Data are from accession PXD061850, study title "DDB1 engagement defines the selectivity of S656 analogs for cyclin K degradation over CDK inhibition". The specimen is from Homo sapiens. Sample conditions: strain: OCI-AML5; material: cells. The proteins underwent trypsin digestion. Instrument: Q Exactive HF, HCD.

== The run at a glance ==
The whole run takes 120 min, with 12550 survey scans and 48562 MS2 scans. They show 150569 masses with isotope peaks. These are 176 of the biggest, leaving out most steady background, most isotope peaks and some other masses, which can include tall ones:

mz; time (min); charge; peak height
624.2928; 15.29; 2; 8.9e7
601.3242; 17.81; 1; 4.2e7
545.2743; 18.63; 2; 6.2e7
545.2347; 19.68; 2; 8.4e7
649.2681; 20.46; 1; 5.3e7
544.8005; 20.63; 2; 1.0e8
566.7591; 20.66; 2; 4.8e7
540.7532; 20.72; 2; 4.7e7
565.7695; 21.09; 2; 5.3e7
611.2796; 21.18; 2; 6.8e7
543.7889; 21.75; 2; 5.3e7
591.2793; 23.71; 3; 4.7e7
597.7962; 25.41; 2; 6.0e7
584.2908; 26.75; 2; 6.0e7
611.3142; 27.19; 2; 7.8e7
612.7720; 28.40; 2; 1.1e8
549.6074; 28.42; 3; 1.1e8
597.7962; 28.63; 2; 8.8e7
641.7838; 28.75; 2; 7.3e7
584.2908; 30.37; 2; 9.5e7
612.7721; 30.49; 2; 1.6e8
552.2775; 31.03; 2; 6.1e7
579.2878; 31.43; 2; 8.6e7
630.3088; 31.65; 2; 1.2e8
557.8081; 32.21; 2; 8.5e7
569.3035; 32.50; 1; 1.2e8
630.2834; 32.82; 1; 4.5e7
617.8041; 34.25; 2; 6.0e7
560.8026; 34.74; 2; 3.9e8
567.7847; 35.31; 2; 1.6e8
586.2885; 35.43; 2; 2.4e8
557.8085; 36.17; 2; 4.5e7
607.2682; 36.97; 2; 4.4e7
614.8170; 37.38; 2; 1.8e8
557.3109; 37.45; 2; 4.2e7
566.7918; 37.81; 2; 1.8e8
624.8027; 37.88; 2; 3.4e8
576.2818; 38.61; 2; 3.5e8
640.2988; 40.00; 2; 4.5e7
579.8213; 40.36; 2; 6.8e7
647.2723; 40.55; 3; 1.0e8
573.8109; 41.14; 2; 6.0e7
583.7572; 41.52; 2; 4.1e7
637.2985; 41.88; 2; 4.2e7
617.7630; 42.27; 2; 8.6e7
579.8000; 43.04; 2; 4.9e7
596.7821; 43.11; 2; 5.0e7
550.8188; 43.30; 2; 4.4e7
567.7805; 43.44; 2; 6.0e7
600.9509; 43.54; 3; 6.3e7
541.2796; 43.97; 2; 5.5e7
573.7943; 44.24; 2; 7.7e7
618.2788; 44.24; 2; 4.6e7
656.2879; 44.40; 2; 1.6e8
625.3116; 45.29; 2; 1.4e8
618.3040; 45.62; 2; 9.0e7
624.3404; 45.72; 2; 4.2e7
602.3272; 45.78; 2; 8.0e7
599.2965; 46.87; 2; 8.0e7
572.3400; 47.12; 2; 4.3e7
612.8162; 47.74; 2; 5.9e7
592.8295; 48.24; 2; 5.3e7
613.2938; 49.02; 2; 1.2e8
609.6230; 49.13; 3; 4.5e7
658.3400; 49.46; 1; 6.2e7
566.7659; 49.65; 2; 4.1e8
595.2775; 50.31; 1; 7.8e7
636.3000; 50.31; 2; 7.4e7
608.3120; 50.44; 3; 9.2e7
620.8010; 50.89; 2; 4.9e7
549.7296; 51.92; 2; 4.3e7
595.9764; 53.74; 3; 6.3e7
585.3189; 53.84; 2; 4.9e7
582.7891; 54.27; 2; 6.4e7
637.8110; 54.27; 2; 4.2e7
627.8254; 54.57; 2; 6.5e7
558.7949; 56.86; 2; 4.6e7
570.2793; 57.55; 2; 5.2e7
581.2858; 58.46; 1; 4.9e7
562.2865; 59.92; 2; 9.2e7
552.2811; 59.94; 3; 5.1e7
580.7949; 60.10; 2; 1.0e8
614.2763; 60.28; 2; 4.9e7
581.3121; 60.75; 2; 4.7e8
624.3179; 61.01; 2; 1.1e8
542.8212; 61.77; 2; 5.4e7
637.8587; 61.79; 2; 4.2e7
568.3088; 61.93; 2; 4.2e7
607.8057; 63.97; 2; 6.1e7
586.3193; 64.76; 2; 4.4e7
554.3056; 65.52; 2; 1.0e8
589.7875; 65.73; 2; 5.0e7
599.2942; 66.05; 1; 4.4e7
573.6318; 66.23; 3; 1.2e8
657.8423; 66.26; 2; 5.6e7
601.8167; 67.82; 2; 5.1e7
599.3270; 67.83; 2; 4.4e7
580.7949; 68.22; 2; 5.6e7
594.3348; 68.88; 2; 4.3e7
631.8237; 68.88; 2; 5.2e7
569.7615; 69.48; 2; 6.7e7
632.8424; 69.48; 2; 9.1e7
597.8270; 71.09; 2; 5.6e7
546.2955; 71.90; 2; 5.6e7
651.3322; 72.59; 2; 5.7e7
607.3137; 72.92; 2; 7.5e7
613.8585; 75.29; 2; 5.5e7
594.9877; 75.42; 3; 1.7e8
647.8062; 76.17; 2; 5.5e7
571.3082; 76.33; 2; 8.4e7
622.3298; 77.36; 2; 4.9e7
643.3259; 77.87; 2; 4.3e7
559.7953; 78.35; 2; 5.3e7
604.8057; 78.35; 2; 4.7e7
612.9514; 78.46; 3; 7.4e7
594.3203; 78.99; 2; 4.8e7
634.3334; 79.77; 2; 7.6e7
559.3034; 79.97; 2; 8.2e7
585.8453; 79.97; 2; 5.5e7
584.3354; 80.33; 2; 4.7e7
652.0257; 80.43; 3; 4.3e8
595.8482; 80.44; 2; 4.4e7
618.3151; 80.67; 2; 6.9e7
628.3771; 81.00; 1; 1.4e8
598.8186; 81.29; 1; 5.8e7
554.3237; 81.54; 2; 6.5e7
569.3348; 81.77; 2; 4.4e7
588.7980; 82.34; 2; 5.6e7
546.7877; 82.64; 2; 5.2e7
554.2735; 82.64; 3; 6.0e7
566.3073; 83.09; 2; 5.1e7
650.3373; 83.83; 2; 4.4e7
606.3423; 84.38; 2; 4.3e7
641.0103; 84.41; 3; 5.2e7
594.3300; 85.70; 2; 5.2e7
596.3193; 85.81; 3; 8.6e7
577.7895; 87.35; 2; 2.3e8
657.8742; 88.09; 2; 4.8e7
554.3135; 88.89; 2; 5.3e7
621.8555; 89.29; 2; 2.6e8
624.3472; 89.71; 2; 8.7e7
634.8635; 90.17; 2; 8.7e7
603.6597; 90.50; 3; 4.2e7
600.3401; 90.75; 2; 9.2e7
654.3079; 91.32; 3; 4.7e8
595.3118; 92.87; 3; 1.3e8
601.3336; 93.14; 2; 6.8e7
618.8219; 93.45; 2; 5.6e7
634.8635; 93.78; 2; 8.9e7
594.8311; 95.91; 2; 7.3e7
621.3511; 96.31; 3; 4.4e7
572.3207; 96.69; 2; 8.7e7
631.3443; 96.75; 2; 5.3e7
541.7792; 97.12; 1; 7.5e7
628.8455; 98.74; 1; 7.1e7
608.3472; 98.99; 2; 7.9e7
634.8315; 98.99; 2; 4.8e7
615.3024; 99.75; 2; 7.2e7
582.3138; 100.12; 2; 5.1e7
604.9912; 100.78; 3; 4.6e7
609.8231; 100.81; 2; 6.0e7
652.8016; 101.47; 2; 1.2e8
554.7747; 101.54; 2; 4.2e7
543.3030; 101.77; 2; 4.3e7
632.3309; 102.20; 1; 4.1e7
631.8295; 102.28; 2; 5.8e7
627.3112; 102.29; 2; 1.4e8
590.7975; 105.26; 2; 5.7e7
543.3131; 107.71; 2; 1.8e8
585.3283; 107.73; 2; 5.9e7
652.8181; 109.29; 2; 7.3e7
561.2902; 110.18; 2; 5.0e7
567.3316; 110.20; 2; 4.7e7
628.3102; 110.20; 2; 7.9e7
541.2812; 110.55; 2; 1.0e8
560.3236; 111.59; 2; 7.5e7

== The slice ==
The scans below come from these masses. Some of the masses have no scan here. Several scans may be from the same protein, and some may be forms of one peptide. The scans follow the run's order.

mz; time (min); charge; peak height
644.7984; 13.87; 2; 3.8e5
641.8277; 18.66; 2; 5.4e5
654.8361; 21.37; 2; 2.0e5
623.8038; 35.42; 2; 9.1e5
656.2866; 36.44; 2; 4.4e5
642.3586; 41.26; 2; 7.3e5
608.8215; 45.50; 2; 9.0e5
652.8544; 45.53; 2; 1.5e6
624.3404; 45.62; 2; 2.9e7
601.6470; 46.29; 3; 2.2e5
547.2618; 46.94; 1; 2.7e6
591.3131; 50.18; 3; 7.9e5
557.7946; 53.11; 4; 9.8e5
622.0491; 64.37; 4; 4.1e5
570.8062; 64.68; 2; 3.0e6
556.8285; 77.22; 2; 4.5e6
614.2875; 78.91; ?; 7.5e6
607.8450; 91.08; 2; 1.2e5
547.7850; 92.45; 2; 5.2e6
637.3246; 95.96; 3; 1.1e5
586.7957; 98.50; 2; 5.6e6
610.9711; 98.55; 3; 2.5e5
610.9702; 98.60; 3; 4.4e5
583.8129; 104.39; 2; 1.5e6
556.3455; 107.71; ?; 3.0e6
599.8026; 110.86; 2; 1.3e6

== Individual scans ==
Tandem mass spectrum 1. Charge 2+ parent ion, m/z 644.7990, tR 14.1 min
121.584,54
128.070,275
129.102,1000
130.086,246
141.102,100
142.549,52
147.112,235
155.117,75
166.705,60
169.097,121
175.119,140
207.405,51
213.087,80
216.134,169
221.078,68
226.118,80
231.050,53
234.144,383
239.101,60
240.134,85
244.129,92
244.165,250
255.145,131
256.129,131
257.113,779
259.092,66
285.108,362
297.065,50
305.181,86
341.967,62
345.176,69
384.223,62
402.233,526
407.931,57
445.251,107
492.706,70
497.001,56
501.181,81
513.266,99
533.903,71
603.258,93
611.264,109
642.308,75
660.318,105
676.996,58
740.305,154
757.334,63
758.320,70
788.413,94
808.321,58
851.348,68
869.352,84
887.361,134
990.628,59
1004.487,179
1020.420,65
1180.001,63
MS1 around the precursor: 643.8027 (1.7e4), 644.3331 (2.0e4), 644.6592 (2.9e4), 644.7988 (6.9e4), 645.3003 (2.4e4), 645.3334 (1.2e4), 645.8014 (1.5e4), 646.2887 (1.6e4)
Match: [+26.0157]-EETDKEEPASK
Match confidence: good, 90%
Fragment ions: a1 at 128.070, y1-18 at 129.102, y1-17 at 130.086, int(PA-28) at 141.102, y1 at 147.112, int(PA) at 169.097, y2-18 at 216.134, y2 at 234.144, int(DK) at 244.129, int(PAS) at 256.129, a2 at 257.113, int(EE) at 259.092, b2 at 285.108, y3 at 305.181, int(TDK) at 345.176, y4-18 at 384.223, y4 at 402.233, b8^2 at 492.706, b4 at 501.181, y5-18 at 513.266, b5-18 at 611.264, y6-18 at 642.308, y6 at 660.318, b6-18 at 740.305, b6 at 758.320, y7 at 788.413, b7-18 at 869.352, b7 at 887.361, y9 at 1004.487

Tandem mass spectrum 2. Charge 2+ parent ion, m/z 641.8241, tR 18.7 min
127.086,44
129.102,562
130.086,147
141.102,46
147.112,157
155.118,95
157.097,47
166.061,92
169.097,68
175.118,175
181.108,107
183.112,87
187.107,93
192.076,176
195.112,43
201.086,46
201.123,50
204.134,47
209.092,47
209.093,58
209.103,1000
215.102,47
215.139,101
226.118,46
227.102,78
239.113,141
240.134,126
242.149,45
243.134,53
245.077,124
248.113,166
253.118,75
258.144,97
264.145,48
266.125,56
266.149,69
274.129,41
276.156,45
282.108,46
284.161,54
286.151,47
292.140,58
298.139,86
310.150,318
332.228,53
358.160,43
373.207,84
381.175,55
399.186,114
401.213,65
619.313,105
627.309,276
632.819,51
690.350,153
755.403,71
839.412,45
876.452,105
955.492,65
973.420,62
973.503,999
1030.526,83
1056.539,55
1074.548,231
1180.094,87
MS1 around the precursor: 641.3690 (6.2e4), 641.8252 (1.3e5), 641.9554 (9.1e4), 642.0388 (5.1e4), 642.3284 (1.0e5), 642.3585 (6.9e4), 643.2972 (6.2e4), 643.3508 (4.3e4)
Match: AHTPSVAASSQAR
Match confidence: good, 90%
Fragment ions: int(SV-18) at 169.097, y1 at 175.118, a2 at 181.108, int(SV) at 187.107, b2 at 209.103, int(HT) at 239.113, int(SVA-18) at 240.134, int(VAA) at 242.149, int(SVA) at 258.144, int(PSV-18) at 266.149, int(PSV) at 284.161, b3-18 at 292.140, b3 at 310.150, y6 at 619.313, precursor-18^2 at 632.819, y7 at 690.350, y9 at 876.452, y10-18 at 955.492, y10 at 973.503, y11-18 at 1056.539, y11 at 1074.548

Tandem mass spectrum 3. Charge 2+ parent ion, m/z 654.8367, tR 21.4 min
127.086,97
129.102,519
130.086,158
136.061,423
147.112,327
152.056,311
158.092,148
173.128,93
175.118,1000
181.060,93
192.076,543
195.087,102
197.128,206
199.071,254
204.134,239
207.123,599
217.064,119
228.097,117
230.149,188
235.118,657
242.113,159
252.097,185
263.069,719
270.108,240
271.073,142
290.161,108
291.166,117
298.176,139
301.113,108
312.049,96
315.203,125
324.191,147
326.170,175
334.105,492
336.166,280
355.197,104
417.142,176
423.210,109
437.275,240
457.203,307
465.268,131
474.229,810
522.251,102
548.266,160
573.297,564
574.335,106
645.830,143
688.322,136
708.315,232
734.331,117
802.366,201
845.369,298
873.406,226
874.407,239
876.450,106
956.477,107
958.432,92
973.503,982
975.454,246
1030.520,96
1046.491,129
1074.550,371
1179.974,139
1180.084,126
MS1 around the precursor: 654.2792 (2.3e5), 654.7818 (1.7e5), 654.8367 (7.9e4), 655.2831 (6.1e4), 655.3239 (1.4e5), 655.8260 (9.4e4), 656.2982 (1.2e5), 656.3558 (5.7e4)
Match: [+26.0157]-AHTPSVAASSQAR
Match confidence: speculative, 30%
Fragment ions: y1-17 at 158.092, y1 at 175.118, a2 at 207.123, b2 at 235.118, b3 at 336.166, int(PSVA) at 355.197, precursor-18^2 at 645.830, y9 at 876.450, y10-17 at 956.477, y10 at 973.503, b11-17 at 1046.491, y11 at 1074.550

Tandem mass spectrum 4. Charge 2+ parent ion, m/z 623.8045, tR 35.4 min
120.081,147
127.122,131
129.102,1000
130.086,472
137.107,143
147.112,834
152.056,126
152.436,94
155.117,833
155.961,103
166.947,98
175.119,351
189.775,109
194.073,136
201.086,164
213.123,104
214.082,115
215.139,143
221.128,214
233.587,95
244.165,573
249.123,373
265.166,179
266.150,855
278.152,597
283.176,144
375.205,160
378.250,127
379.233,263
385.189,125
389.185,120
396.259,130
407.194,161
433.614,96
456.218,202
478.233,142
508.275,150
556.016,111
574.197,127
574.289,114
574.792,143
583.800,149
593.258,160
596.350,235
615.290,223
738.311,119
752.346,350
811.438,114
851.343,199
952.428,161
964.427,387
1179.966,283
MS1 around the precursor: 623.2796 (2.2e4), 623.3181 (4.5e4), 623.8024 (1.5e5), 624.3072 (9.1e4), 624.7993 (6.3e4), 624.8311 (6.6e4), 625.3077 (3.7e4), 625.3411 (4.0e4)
Match: [+26.0157]-QKLEEDAEMK
Match confidence: tentative, 55%
Fragment ions: y1-18 at 129.102, y1-17 at 130.086, y1 at 147.112, int(AE) at 201.086, b2-18 at 265.166, b2-17 at 266.150, y2 at 278.152, b2 at 283.176, b3-18 at 378.250, b3-17 at 379.233, b6^2 at 385.189, y3-18 at 389.185, b3 at 396.259, y3 at 407.194, y4 at 478.233, b4-17 at 508.275, y5 at 593.258, precursor-17^2 at 615.290, b6-17 at 752.346, y7 at 851.343, b8-17 at 952.428, y8 at 964.427

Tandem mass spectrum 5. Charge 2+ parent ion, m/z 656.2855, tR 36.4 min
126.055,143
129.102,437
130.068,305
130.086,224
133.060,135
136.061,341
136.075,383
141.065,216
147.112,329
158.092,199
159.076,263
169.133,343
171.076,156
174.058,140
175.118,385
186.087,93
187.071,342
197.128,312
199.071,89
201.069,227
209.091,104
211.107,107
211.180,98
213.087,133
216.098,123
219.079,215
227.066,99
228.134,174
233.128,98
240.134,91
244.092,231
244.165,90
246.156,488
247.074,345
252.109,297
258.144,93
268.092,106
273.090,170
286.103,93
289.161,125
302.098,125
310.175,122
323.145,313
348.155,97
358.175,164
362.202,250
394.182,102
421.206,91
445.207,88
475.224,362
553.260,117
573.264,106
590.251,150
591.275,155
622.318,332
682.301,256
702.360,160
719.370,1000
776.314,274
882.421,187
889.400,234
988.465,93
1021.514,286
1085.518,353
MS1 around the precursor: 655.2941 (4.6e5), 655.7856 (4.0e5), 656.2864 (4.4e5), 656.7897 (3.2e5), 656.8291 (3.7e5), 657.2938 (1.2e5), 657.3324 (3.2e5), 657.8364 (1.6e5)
Match: GEDQSIEDQYK
Match confidence: good, 90%
Fragment ions: y1-18 at 129.102, y1-17 at 130.086, Imm-Y at 136.075, y1 at 147.112, a2 at 159.076, b2 at 187.071, b3 at 302.098, y2 at 310.175, y3-17 at 421.206, y4 at 553.260, y5 at 682.301, y7 at 882.421

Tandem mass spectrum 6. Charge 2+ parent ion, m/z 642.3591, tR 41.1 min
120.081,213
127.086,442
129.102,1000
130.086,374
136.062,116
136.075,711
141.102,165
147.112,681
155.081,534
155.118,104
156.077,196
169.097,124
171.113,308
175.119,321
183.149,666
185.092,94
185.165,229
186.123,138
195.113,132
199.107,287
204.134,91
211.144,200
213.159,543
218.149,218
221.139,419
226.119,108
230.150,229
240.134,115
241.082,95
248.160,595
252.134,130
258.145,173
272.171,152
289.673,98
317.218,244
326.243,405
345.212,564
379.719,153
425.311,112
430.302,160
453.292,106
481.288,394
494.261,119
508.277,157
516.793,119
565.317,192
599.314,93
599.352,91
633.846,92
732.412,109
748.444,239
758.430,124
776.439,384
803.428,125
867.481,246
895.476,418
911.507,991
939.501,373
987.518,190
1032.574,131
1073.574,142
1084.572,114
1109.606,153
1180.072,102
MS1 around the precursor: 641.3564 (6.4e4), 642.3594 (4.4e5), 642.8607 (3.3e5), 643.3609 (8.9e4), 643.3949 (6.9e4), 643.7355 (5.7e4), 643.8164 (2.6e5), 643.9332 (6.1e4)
Match: [+26.0157]-ALNRPPTYPTK
Match confidence: good, 85%
Fragment ions: y1-18 at 129.102, y1-17 at 130.086, Imm-Y at 136.075, y1 at 147.112, a2 at 183.149, b2 at 211.144, y2-18 at 230.150, y2 at 248.160, b5^2 at 289.673, y3 at 345.212, b7-18^2 at 379.719, a4 at 453.292, b4 at 481.288, y4 at 508.277, precursor-17^2 at 633.846, a7 at 748.444, b7-18 at 758.430, b7 at 776.439, y7 at 803.428, a8 at 911.507, b8 at 939.501, y9 at 1073.574

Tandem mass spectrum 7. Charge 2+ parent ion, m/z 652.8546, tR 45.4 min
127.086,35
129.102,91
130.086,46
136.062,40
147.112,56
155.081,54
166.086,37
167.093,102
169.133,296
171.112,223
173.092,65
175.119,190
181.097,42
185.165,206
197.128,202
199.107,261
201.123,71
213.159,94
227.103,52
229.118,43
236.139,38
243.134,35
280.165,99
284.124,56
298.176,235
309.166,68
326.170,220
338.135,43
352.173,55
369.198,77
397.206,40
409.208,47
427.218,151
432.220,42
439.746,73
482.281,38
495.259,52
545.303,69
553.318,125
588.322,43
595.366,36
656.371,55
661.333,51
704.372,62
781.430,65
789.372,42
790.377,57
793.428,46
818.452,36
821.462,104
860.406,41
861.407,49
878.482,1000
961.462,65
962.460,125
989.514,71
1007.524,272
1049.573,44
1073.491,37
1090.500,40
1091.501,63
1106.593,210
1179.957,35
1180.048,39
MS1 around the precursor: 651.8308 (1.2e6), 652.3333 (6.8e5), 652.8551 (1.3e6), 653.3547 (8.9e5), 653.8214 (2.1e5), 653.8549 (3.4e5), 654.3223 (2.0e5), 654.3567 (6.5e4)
Match: TPVEPEVAIH[+57.0215]R
Match confidence: fair, 75%
Fragment ions: int(PV-28) at 169.133, a2 at 171.112, y1 at 175.119, b2-18 at 181.097, int(PV) at 197.128, b2 at 199.107, int(VE-28) at 201.123, int(EP) at 227.103, int(VE) at 229.118, b3-18 at 280.165, b3 at 298.176, int(PVE) at 326.170, y2-17 at 352.173, y2 at 369.198, int(PEVA) at 397.206, b4-18 at 409.208, b4 at 427.218, y7^2 at 439.746, y3 at 482.281, y8-18^2 at 495.259, y4 at 553.318, int(PEVAIH[+57.0215]) at 704.372, y6 at 781.430, y7 at 878.482, y8-18 at 989.514, y8 at 1007.524, y9 at 1106.593

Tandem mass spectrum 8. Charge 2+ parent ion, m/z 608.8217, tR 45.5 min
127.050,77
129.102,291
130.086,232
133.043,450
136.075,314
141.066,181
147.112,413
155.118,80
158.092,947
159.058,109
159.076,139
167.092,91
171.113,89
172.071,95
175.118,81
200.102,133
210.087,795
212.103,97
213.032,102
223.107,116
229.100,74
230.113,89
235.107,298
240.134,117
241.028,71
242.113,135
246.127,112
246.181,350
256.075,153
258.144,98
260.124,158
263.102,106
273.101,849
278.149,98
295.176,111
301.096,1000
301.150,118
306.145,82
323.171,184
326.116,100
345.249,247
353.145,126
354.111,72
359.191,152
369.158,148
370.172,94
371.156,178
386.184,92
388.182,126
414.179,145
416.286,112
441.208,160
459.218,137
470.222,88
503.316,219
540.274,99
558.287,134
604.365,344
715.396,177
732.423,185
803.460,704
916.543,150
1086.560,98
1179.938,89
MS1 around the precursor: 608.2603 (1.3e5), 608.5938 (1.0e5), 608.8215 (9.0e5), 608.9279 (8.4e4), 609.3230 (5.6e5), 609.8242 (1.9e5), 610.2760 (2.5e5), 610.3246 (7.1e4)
Match: [+26.0157]-NC[+57.0215]IAQTSAVVK
Match confidence: good, 90%
Fragment ions: y1-18 at 129.102, y1-17 at 130.086, Imm-C(cam) at 133.043, b1 at 141.066, y1 at 147.112, int(SA) at 159.076, int(AV) at 171.113, int(AQ) at 200.102, int(QT-18) at 212.103, int(QT) at 230.113, int(SAV-18) at 240.134, int(TSA-18) at 242.113, y2 at 246.181, int(SAV) at 258.144, int(TSA) at 260.124, a2 at 273.101, b2 at 301.096, int(AQT) at 301.150, y3 at 345.249, int(TSAV) at 359.191, a3 at 386.184, int(AQTS) at 388.182, b3 at 414.179, y4 at 416.286, y5 at 503.316, y6 at 604.365, y7-17 at 715.396, y7 at 732.423, y8 at 803.460, y9 at 916.543

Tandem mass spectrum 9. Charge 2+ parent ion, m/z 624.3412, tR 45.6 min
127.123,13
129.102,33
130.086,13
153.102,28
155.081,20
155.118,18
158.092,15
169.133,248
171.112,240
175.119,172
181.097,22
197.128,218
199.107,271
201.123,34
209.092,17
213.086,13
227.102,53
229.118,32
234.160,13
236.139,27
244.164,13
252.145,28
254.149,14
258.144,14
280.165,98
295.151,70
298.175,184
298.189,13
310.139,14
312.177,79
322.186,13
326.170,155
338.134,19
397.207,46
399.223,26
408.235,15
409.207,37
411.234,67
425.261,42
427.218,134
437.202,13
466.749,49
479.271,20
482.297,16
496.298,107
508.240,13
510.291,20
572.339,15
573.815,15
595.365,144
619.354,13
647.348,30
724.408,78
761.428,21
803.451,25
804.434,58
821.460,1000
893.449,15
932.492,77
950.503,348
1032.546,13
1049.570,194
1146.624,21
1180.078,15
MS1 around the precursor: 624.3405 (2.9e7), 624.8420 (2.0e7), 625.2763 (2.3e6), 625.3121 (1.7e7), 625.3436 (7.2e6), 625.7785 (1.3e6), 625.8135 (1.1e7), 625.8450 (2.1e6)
Match: TPVEPEVAIHR
Match confidence: firm, 99%
Fragment ions: y1-17 at 158.092, int(PV-28) at 169.133, a2 at 171.112, y1 at 175.119, b2-18 at 181.097, int(PV) at 197.128, b2 at 199.107, int(VE-28) at 201.123, int(EP-18) at 209.092, int(EP) at 227.102, int(VE) at 229.118, b3-18 at 280.165, y2-17 at 295.151, b3 at 298.175, y5^2 at 298.189, y2 at 312.177, int(AIH) at 322.186, int(PVE) at 326.170, int(PEVA) at 397.207, a4 at 399.223, y3-17 at 408.235, b4-18 at 409.207, y7^2 at 411.234, y3 at 425.261, b4 at 427.218, y8-18^2 at 466.749, y4-17 at 479.271, y4 at 496.298, int(PEVAI) at 510.291, y10^2 at 573.815, y5 at 595.365, int(PEVAIH) at 647.348, y6 at 724.408, y7-18 at 803.451, y7-17 at 804.434, y7 at 821.460, y8-18 at 932.492, y8 at 950.503, y9-17 at 1032.546, y9 at 1049.570, y10 at 1146.624

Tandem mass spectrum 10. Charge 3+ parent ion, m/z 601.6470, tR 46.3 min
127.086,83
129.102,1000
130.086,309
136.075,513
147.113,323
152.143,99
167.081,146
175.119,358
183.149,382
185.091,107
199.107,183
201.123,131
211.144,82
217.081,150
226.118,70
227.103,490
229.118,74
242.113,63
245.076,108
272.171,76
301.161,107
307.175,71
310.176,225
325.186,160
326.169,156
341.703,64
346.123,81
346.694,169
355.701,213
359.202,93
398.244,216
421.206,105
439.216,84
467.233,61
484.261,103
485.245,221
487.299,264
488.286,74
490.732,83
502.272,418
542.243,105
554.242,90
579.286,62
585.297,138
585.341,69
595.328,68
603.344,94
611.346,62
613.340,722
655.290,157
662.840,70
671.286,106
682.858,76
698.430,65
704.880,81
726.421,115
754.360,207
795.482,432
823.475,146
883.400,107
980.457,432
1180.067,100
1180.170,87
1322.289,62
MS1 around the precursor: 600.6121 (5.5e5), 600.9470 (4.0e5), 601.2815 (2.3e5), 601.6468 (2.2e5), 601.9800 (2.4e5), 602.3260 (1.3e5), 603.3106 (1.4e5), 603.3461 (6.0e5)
Match: [+57.0215]-RSPSKPLPEVTDEYK
Match confidence: fair, 70%
Fragment ions: y1-18 at 129.102, y1-17 at 130.086, Imm-Y at 136.075, y1 at 147.113, b2 at 301.161, b5^2 at 307.175, y2 at 310.176, int(PEV) at 326.169, int(TDE) at 346.123, b6-18^2 at 346.694, b6^2 at 355.701, y3-18 at 421.206, y3 at 439.216, b4-18 at 467.233, b4 at 485.245, y8^2 at 490.732, int(PEVTD) at 542.243, y4 at 554.242, a5 at 585.341, b5-18 at 595.328, b5 at 613.340, y5 at 655.290, int(PEVTDE) at 671.286, b12^2 at 682.858, y6 at 754.360, a7 at 795.482, b7 at 823.475, y7 at 883.400, y8 at 980.457

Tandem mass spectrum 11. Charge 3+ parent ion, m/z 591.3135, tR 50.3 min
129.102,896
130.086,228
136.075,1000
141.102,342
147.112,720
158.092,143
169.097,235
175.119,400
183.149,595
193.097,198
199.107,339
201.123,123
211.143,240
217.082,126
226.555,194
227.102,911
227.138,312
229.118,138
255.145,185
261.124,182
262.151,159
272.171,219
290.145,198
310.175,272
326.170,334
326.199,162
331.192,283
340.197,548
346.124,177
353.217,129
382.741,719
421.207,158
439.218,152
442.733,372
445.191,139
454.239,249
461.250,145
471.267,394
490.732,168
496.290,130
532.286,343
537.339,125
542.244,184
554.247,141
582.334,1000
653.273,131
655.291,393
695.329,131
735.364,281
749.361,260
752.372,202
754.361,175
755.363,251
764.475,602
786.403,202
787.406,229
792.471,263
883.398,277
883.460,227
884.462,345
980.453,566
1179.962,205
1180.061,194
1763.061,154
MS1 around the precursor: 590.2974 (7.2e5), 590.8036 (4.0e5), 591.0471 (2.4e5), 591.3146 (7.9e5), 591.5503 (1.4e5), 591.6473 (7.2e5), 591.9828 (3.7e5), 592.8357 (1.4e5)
Match: [+26.0157]-RSPSKPLPEVTDEYK
Match confidence: fair, 75%
Fragment ions: y1-18 at 129.102, y1-17 at 130.086, Imm-Y at 136.075, y1 at 147.112, y2 at 310.175, int(PEV) at 326.170, b6-18^2 at 331.192, b6^2 at 340.197, int(TDE) at 346.124, y3-18 at 421.207, y3 at 439.218, int(EVTD) at 445.191, b4 at 454.239, y8^2 at 490.732, int(PEVTD) at 542.244, y4 at 554.247, b5 at 582.334, y5 at 655.291, y6 at 754.361, a7 at 764.475, y14-18^2 at 786.403, b7 at 792.471, y7 at 883.398, y8 at 980.453

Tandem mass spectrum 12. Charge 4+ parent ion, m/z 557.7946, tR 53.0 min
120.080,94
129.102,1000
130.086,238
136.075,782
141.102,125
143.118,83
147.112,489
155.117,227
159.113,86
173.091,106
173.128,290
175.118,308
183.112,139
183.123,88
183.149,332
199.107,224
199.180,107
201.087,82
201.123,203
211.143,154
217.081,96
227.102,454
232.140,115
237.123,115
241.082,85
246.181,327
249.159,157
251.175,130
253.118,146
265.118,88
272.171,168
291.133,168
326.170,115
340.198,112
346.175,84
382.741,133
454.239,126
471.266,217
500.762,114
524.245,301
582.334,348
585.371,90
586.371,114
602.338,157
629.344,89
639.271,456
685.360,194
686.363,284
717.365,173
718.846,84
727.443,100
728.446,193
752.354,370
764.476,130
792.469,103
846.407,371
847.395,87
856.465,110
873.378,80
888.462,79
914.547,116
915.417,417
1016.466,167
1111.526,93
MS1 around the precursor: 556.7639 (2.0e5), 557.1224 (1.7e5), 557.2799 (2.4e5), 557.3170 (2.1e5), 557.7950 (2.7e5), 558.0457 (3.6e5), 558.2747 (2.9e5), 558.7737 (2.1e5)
Match: [+26.0157]-RSPSKPLPEVTDEYKNDVK
Match confidence: speculative, 35%
Fragment ions: y1-18 at 129.102, y1-17 at 130.086, Imm-Y at 136.075, y1 at 147.112, b1 at 183.123, y2 at 246.181, int(PEV) at 326.170, b6^2 at 340.198, b4 at 454.239, b5 at 582.334, y12^2 at 718.846, a7 at 764.476, b7 at 792.469, y9 at 1111.526

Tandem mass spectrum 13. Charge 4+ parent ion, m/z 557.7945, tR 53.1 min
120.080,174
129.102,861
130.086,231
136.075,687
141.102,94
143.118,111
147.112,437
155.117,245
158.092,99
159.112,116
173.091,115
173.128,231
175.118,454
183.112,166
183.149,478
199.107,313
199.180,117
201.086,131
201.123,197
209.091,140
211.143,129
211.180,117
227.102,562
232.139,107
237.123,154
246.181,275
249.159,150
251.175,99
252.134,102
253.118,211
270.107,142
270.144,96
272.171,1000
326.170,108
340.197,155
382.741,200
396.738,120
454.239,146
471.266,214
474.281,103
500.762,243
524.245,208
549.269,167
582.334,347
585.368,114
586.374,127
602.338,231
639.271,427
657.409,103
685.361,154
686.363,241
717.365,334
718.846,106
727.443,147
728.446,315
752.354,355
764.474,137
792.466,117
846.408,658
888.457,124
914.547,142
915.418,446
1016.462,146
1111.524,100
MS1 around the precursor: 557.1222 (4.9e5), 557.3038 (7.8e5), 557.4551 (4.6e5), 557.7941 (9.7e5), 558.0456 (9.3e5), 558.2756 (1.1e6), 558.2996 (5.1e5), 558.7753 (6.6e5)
Match: [+26.0157]-RSPSKPLPEVTDEYKNDVK
Match confidence: speculative, 35%
Fragment ions: y1-18 at 129.102, y1-17 at 130.086, Imm-Y at 136.075, y1 at 147.112, y2 at 246.181, b6^2 at 340.197, b7^2 at 396.738, b4 at 454.239, b5 at 582.334, y12^2 at 718.846, a7 at 764.474, b7 at 792.466, y9 at 1111.524

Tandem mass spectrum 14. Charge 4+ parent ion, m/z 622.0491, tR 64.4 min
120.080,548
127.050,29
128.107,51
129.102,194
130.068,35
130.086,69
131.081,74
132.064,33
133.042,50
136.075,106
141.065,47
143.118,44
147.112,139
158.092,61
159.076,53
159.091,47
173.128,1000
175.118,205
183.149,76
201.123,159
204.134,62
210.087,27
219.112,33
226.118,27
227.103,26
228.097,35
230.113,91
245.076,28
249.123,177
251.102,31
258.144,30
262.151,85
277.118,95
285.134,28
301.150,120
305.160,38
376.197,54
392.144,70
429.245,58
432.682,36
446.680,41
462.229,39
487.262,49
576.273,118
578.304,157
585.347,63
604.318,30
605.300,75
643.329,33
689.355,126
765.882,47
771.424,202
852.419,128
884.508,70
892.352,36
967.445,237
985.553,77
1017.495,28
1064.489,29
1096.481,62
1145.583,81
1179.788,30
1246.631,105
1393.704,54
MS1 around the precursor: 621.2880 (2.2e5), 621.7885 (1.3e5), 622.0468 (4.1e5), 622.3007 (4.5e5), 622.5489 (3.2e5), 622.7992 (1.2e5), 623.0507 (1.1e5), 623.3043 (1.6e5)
Match: SLGTSEDHQHFTC[+57.0215]TIWRPQGK
Match confidence: firm, 99%
Fragment ions: Imm-F at 120.080, y1-18 at 129.102, y1-17 at 130.086, int(GT-28) at 131.081, Imm-C(cam) at 133.042, int(GT-18) at 141.065, y1 at 147.112, int(GT) at 159.076, Imm-W at 159.091, a2 at 173.128, b2 at 201.123, y2 at 204.134, int(PQ) at 226.118, int(ED) at 245.076, int(FT) at 249.123, b3 at 258.144, int(HF) at 285.134, y4 at 429.245, y5 at 585.347, y12^2 at 765.882, y6 at 771.424, y7 at 884.508, y8 at 985.553, y9 at 1145.583, y10 at 1246.631, y11 at 1393.704

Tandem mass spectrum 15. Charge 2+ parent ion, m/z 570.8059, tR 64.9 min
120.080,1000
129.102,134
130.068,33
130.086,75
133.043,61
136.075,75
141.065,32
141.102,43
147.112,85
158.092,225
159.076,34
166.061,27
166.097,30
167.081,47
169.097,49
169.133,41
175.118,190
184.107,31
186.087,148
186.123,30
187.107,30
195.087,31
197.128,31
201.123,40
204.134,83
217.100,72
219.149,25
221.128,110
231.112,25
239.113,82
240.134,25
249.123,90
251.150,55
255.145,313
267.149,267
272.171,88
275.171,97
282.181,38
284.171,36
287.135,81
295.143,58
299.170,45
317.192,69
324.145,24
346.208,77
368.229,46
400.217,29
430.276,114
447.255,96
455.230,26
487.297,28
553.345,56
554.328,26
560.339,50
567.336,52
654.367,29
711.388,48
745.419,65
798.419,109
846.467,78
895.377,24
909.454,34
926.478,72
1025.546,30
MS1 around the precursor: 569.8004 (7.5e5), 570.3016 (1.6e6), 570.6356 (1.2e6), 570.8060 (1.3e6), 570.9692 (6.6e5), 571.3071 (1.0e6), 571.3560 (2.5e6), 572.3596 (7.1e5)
Match: FFTGQITAAGK
Match confidence: firm, 99%
Fragment ions: Imm-F at 120.080, y1-18 at 129.102, y1-17 at 130.086, y1 at 147.112, y2-18 at 186.123, y2-17 at 187.107, y2 at 204.134, a2 at 267.149, y3 at 275.171, int(TGQ) at 287.135, b2 at 295.143, y4 at 346.208, int(TGQI) at 400.217, y5 at 447.255, y6 at 560.339, y8 at 745.419, y9 at 846.467
Looks chimeric with: NAIHTFVQSGSHLAAR, charge 3, m/z 570.30; its peaks: y1 at 175.118, b2 at 186.087, b3 at 299.170, y3 at 317.192, y4 at 430.276, y5 at 567.336, y6 at 654.367, y7 at 711.388, y8 at 798.419, y9 at 926.478, y10 at 1025.546

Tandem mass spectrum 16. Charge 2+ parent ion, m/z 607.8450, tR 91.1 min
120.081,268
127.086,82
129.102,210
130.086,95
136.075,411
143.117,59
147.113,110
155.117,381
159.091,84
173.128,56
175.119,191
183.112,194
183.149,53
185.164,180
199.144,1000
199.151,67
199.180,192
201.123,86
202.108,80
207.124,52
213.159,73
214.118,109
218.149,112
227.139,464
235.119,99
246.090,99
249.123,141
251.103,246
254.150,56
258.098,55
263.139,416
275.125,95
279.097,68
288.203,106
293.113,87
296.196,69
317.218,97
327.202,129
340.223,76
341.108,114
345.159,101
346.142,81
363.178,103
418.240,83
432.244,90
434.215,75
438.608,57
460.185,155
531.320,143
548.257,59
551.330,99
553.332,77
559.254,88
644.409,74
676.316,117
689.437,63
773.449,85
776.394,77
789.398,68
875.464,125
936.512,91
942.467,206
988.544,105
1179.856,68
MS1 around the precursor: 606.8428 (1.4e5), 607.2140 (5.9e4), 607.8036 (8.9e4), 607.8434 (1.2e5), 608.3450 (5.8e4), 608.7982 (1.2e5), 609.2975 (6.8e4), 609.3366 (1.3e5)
Match: [+26.0157]-TVIVNMVDVAK
Match confidence: good, 85%
Fragment ions: y1-18 at 129.102, y1-17 at 130.086, y1 at 147.113, a2 at 199.144, y2-17 at 201.123, y2 at 218.149, b2 at 227.139, y3 at 317.218, int(IVN) at 327.202, b3 at 340.223, int(VNM) at 345.159, int(MVD) at 346.142, y4 at 432.244, int(NMVD) at 460.185, b5 at 553.332, y7 at 776.394, y8 at 875.464, y9 at 988.544

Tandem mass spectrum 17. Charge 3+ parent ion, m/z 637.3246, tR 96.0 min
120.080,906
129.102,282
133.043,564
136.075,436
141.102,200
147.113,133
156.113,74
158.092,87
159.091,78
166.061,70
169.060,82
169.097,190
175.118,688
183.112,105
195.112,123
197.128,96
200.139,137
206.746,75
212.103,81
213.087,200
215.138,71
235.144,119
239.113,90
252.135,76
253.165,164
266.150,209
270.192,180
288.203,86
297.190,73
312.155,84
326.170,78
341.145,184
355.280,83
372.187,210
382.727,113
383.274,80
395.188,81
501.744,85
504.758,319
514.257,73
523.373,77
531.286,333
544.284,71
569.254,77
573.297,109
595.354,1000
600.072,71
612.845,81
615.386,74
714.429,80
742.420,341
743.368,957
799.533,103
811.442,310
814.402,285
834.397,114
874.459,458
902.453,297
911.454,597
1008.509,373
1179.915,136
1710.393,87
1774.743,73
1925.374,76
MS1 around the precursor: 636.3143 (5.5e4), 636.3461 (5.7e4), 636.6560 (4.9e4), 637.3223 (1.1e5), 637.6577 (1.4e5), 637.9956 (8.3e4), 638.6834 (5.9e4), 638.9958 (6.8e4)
Match: LRIPDFC[+57.0215]PPAPDQIDR
Match confidence: firm, 99%
Fragment ions: Imm-F at 120.080, Imm-C(cam) at 133.043, int(PA-28) at 141.102, y1-17 at 158.092, int(PA) at 169.097, y1 at 175.118, int(PP) at 195.112, int(PD) at 213.087, b2-17 at 253.165, y4^2 at 266.150, b2 at 270.192, int(IPD) at 326.170, int(PDQ) at 341.145, a3 at 355.280, y6^2 at 372.187, b3 at 383.274, y9^2 at 504.758, y4-17 at 514.257, y4 at 531.286, int(PDQID) at 569.254, b5 at 595.354, a6 at 714.429, b6 at 742.420, y6 at 743.368, y7 at 814.402, a7 at 874.459, b7 at 902.453, y8 at 911.454, y9 at 1008.509

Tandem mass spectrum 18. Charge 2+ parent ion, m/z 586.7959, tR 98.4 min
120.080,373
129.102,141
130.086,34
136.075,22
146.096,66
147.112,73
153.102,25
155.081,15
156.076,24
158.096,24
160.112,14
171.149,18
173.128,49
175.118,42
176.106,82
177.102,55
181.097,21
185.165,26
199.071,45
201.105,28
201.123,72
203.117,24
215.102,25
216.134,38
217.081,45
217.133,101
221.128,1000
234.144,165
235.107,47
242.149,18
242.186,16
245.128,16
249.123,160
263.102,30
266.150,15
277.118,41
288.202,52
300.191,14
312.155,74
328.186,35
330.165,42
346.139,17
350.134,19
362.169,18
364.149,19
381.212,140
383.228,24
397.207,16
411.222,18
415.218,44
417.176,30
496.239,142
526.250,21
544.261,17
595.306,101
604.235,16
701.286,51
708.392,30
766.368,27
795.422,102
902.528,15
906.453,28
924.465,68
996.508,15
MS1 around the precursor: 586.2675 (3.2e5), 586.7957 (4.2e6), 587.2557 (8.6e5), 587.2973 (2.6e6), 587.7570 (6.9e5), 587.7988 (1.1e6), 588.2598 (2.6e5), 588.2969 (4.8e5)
Match: TFESLVDFSK
Match confidence: firm, 99%
Fragment ions: Imm-F at 120.080, y1-18 at 129.102, y1-17 at 130.086, y1 at 147.112, int(SL-28) at 173.128, int(ES-18) at 199.071, int(SL) at 201.123, int(VD) at 215.102, y2-18 at 216.134, int(ES) at 217.081, a2 at 221.128, y2 at 234.144, int(FS) at 235.107, b2 at 249.123, int(DF) at 263.102, int(FE) at 277.118, int(SLV) at 300.191, int(ESL-18) at 312.155, int(LVD) at 328.186, int(ESL) at 330.165, int(FES-18) at 346.139, int(DFS) at 350.134, int(VDF) at 362.169, int(FES) at 364.149, y3 at 381.212, int(SLVD) at 415.218, y4 at 496.239, y5 at 595.306, y6 at 708.392, y7 at 795.422, y8-18 at 906.453, y8 at 924.465

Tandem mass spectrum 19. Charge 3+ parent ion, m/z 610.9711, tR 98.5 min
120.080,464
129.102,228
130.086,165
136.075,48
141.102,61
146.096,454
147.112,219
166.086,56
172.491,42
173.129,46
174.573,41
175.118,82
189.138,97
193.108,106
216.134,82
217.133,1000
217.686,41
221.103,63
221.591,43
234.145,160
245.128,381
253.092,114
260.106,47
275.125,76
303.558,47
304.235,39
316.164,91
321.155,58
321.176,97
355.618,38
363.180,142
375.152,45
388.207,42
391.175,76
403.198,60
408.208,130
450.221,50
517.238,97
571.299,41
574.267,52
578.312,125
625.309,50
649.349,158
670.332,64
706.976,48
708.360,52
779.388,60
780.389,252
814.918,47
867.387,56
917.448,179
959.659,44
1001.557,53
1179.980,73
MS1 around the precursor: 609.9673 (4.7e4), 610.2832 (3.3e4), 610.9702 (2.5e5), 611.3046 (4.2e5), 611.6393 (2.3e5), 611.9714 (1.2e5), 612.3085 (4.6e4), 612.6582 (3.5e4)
Match: [+26.0157]-FAASGGFLHHMAGLSSSK
Match confidence: good, 90%
Fragment ions: Imm-F at 120.080, y1-18 at 129.102, y1-17 at 130.086, a1 at 146.096, y1 at 147.112, y2-18 at 216.134, a2 at 217.133, y2 at 234.145, b2 at 245.128, int(MAG) at 260.106, int(HH) at 275.125, b3 at 316.164, y3 at 321.176, int(LHH) at 388.207, b4 at 403.198, y4 at 408.208, y9-18^2 at 450.221, b6 at 517.238, y6 at 578.312, y7 at 649.349, y8 at 780.389, y9 at 917.448

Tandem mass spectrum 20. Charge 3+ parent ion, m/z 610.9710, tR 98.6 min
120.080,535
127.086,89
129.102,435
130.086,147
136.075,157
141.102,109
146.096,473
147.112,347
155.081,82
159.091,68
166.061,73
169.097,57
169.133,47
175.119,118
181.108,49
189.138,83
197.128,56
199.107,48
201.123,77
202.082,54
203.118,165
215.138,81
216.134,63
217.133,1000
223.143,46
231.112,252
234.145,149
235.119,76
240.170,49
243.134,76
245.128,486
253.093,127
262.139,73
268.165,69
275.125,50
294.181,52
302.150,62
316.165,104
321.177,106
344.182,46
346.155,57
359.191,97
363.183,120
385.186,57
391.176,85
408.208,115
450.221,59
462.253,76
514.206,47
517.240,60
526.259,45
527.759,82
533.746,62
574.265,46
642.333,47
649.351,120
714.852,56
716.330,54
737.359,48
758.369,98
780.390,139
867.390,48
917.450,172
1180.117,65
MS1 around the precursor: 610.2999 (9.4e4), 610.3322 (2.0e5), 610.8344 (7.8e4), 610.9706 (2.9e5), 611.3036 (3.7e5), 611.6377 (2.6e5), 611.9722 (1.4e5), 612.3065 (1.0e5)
Same precursor as scan 19 and at about the same time. Recurring here: that scan's b6, y1, y2, y3, y4, y7, y8 and y9.
Match: [+26.0157]-FAASGGFLHHMAGLSSSK
Match confidence: good, 85%
Fragment ions: Imm-F at 120.080, y1-18 at 129.102, y1-17 at 130.086, a1 at 146.096, y1 at 147.112, int(LS) at 201.123, int(SGG) at 202.082, y2-18 at 216.134, a2 at 217.133, y2 at 234.145, b2 at 245.128, int(HH) at 275.125, b3 at 316.165, y3 at 321.177, b4-18 at 385.186, y4 at 408.208, y9-18^2 at 450.221, b6 at 517.240, b10^2 at 526.259, y10^2 at 527.759, y7 at 649.351, y14^2 at 714.852, y15^2 at 758.369, y8 at 780.390, y9 at 917.450

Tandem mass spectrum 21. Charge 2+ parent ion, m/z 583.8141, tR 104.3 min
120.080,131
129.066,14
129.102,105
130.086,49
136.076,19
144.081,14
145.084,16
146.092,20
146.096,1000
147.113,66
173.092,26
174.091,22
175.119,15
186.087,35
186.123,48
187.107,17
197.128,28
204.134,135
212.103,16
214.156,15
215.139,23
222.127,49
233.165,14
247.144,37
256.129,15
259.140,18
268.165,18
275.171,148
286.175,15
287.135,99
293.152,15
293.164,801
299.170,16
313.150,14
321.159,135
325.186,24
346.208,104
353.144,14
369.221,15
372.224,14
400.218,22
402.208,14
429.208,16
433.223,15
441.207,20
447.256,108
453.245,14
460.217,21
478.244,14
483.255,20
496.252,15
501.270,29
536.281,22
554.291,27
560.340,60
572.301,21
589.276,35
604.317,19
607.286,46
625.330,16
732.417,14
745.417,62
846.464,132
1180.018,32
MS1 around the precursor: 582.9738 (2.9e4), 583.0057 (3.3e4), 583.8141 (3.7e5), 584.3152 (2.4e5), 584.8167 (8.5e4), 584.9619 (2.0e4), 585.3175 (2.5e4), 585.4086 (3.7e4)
Compared with scan 15, this peptide measures about 26.02 Da heavier. The peaks in common include scan 15's y1, y2, y3, y4, y5, y6, y8 and y9. Shifted by that mass: that scan's b2 to 321.159.
Match: [+26.0157]-FFTGQITAAGK
Match confidence: good, 90%
Fragment ions: Imm-F at 120.080, int(AG) at 129.066, y1-18 at 129.102, y1-17 at 130.086, a1 at 146.096, y1 at 147.113, int(TA) at 173.092, b1 at 174.091, int(GQ) at 186.087, y2-18 at 186.123, y2-17 at 187.107, int(IT-18) at 197.128, y2 at 204.134, int(IT) at 215.139, int(ITA-18) at 268.165, y3 at 275.171, int(ITA) at 286.175, int(TGQ) at 287.135, a2 at 293.164, int(GQI) at 299.170, b2 at 321.159, y4 at 346.208, int(TGQI) at 400.218, y5 at 447.256, y6 at 560.340, b5-18 at 589.276, b5 at 607.286, y8 at 745.417, y9 at 846.464

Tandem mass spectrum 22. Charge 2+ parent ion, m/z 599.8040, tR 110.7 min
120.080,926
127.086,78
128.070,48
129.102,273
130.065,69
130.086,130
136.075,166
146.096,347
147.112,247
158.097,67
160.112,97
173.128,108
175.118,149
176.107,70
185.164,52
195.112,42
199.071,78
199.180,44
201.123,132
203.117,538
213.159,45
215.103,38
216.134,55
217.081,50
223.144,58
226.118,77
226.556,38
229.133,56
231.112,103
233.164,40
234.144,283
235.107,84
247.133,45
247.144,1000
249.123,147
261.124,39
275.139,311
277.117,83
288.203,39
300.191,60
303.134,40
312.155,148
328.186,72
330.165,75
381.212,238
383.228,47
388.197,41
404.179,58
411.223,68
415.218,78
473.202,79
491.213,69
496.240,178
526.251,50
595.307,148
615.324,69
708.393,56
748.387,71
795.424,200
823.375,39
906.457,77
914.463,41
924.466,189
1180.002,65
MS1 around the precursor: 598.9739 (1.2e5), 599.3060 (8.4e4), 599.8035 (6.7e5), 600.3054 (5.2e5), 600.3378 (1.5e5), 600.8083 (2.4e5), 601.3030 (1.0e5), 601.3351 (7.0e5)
Against scan 18, the neutral mass is about 26.02 Da heavier. The peaks in common include that scan's y1, y2, y3, y4, y5, y6, y7 and y8. Moved by the same mass: that scan's b2 to 275.139.
Match: [+26.0157]-TFESLVDFSK
Match confidence: good, 85%
Fragment ions: Imm-F at 120.080, b1 at 128.070, y1-18 at 129.102, y1-17 at 130.086, y1 at 147.112, int(SL-28) at 173.128, int(LV-28) at 185.164, int(ES-18) at 199.071, int(SL) at 201.123, int(LV) at 213.159, int(VD) at 215.103, y2-18 at 216.134, int(ES) at 217.081, y2 at 234.144, int(FS) at 235.107, a2 at 247.144, int(FE-28) at 249.123, b2 at 275.139, int(FE) at 277.117, int(SLV) at 300.191, int(ESL-18) at 312.155, int(LVD) at 328.186, int(ESL) at 330.165, y3 at 381.212, b3 at 404.179, int(SLVD) at 415.218, b4-18 at 473.202, b4 at 491.213, y4 at 496.240, y5 at 595.307, y6 at 708.393, y7 at 795.424, y8-18 at 906.457, y8 at 924.466

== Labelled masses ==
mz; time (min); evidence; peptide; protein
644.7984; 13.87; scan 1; [+26.0157]-EETDKEEPASK; SSB
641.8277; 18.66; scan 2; AHTPSVAASSQAR; DOCK8
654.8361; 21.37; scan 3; [+26.0157]-AHTPSVAASSQAR (only a guess); DOCK8, if the peptide is right
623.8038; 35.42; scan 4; [+26.0157]-QKLEEDAEMK (uncertain); SSB, if the peptide is right
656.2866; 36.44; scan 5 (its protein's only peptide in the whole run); GEDQSIEDQYK; ZNF124 (rests on one peptide)
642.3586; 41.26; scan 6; [+26.0157]-ALNRPPTYPTK; EIF5
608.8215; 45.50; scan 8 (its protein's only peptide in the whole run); [+26.0157]-NC[+57.0215]IAQTSAVVK; MIX23 (rests on one peptide)
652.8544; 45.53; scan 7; TPVEPEVAIH[+57.0215]R (uncertain); RPS20, if the peptide is right
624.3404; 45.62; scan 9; TPVEPEVAIHR; RPS20
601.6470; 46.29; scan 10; [+57.0215]-RSPSKPLPEVTDEYK (uncertain); SSB, if the peptide is right
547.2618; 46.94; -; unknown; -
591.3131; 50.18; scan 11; [+26.0157]-RSPSKPLPEVTDEYK (uncertain); SSB, if the peptide is right
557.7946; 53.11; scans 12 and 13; [+26.0157]-RSPSKPLPEVTDEYKNDVK (only a guess); SSB, if the peptide is right
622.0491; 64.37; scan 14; SLGTSEDHQHFTC[+57.0215]TIWRPQGK; MYDGF
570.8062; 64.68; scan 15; FFTGQITAAGK; NNT
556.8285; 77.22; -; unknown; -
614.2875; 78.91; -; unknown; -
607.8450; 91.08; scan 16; [+26.0157]-TVIVNMVDVAK; EIF5
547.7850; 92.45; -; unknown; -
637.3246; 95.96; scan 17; LRIPDFC[+57.0215]PPAPDQIDR; DUSP23
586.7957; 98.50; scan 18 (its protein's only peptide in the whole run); TFESLVDFSK; HADH (rests on one peptide)
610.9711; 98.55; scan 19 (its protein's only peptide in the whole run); [+26.0157]-FAASGGFLHHMAGLSSSK; POLDIP3 (rests on one peptide)
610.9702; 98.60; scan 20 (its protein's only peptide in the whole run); [+26.0157]-FAASGGFLHHMAGLSSSK; POLDIP3 (rests on one peptide)
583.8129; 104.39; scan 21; [+26.0157]-FFTGQITAAGK; NNT
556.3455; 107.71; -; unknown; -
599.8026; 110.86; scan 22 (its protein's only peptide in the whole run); [+26.0157]-TFESLVDFSK; HADH (rests on one peptide)

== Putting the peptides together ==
- Scans 6 and 16: 2 peptides of Eukaryotic translation initiation factor 5 (EIF5, P55010). These scans cover residues 34-55 of its 431 residues.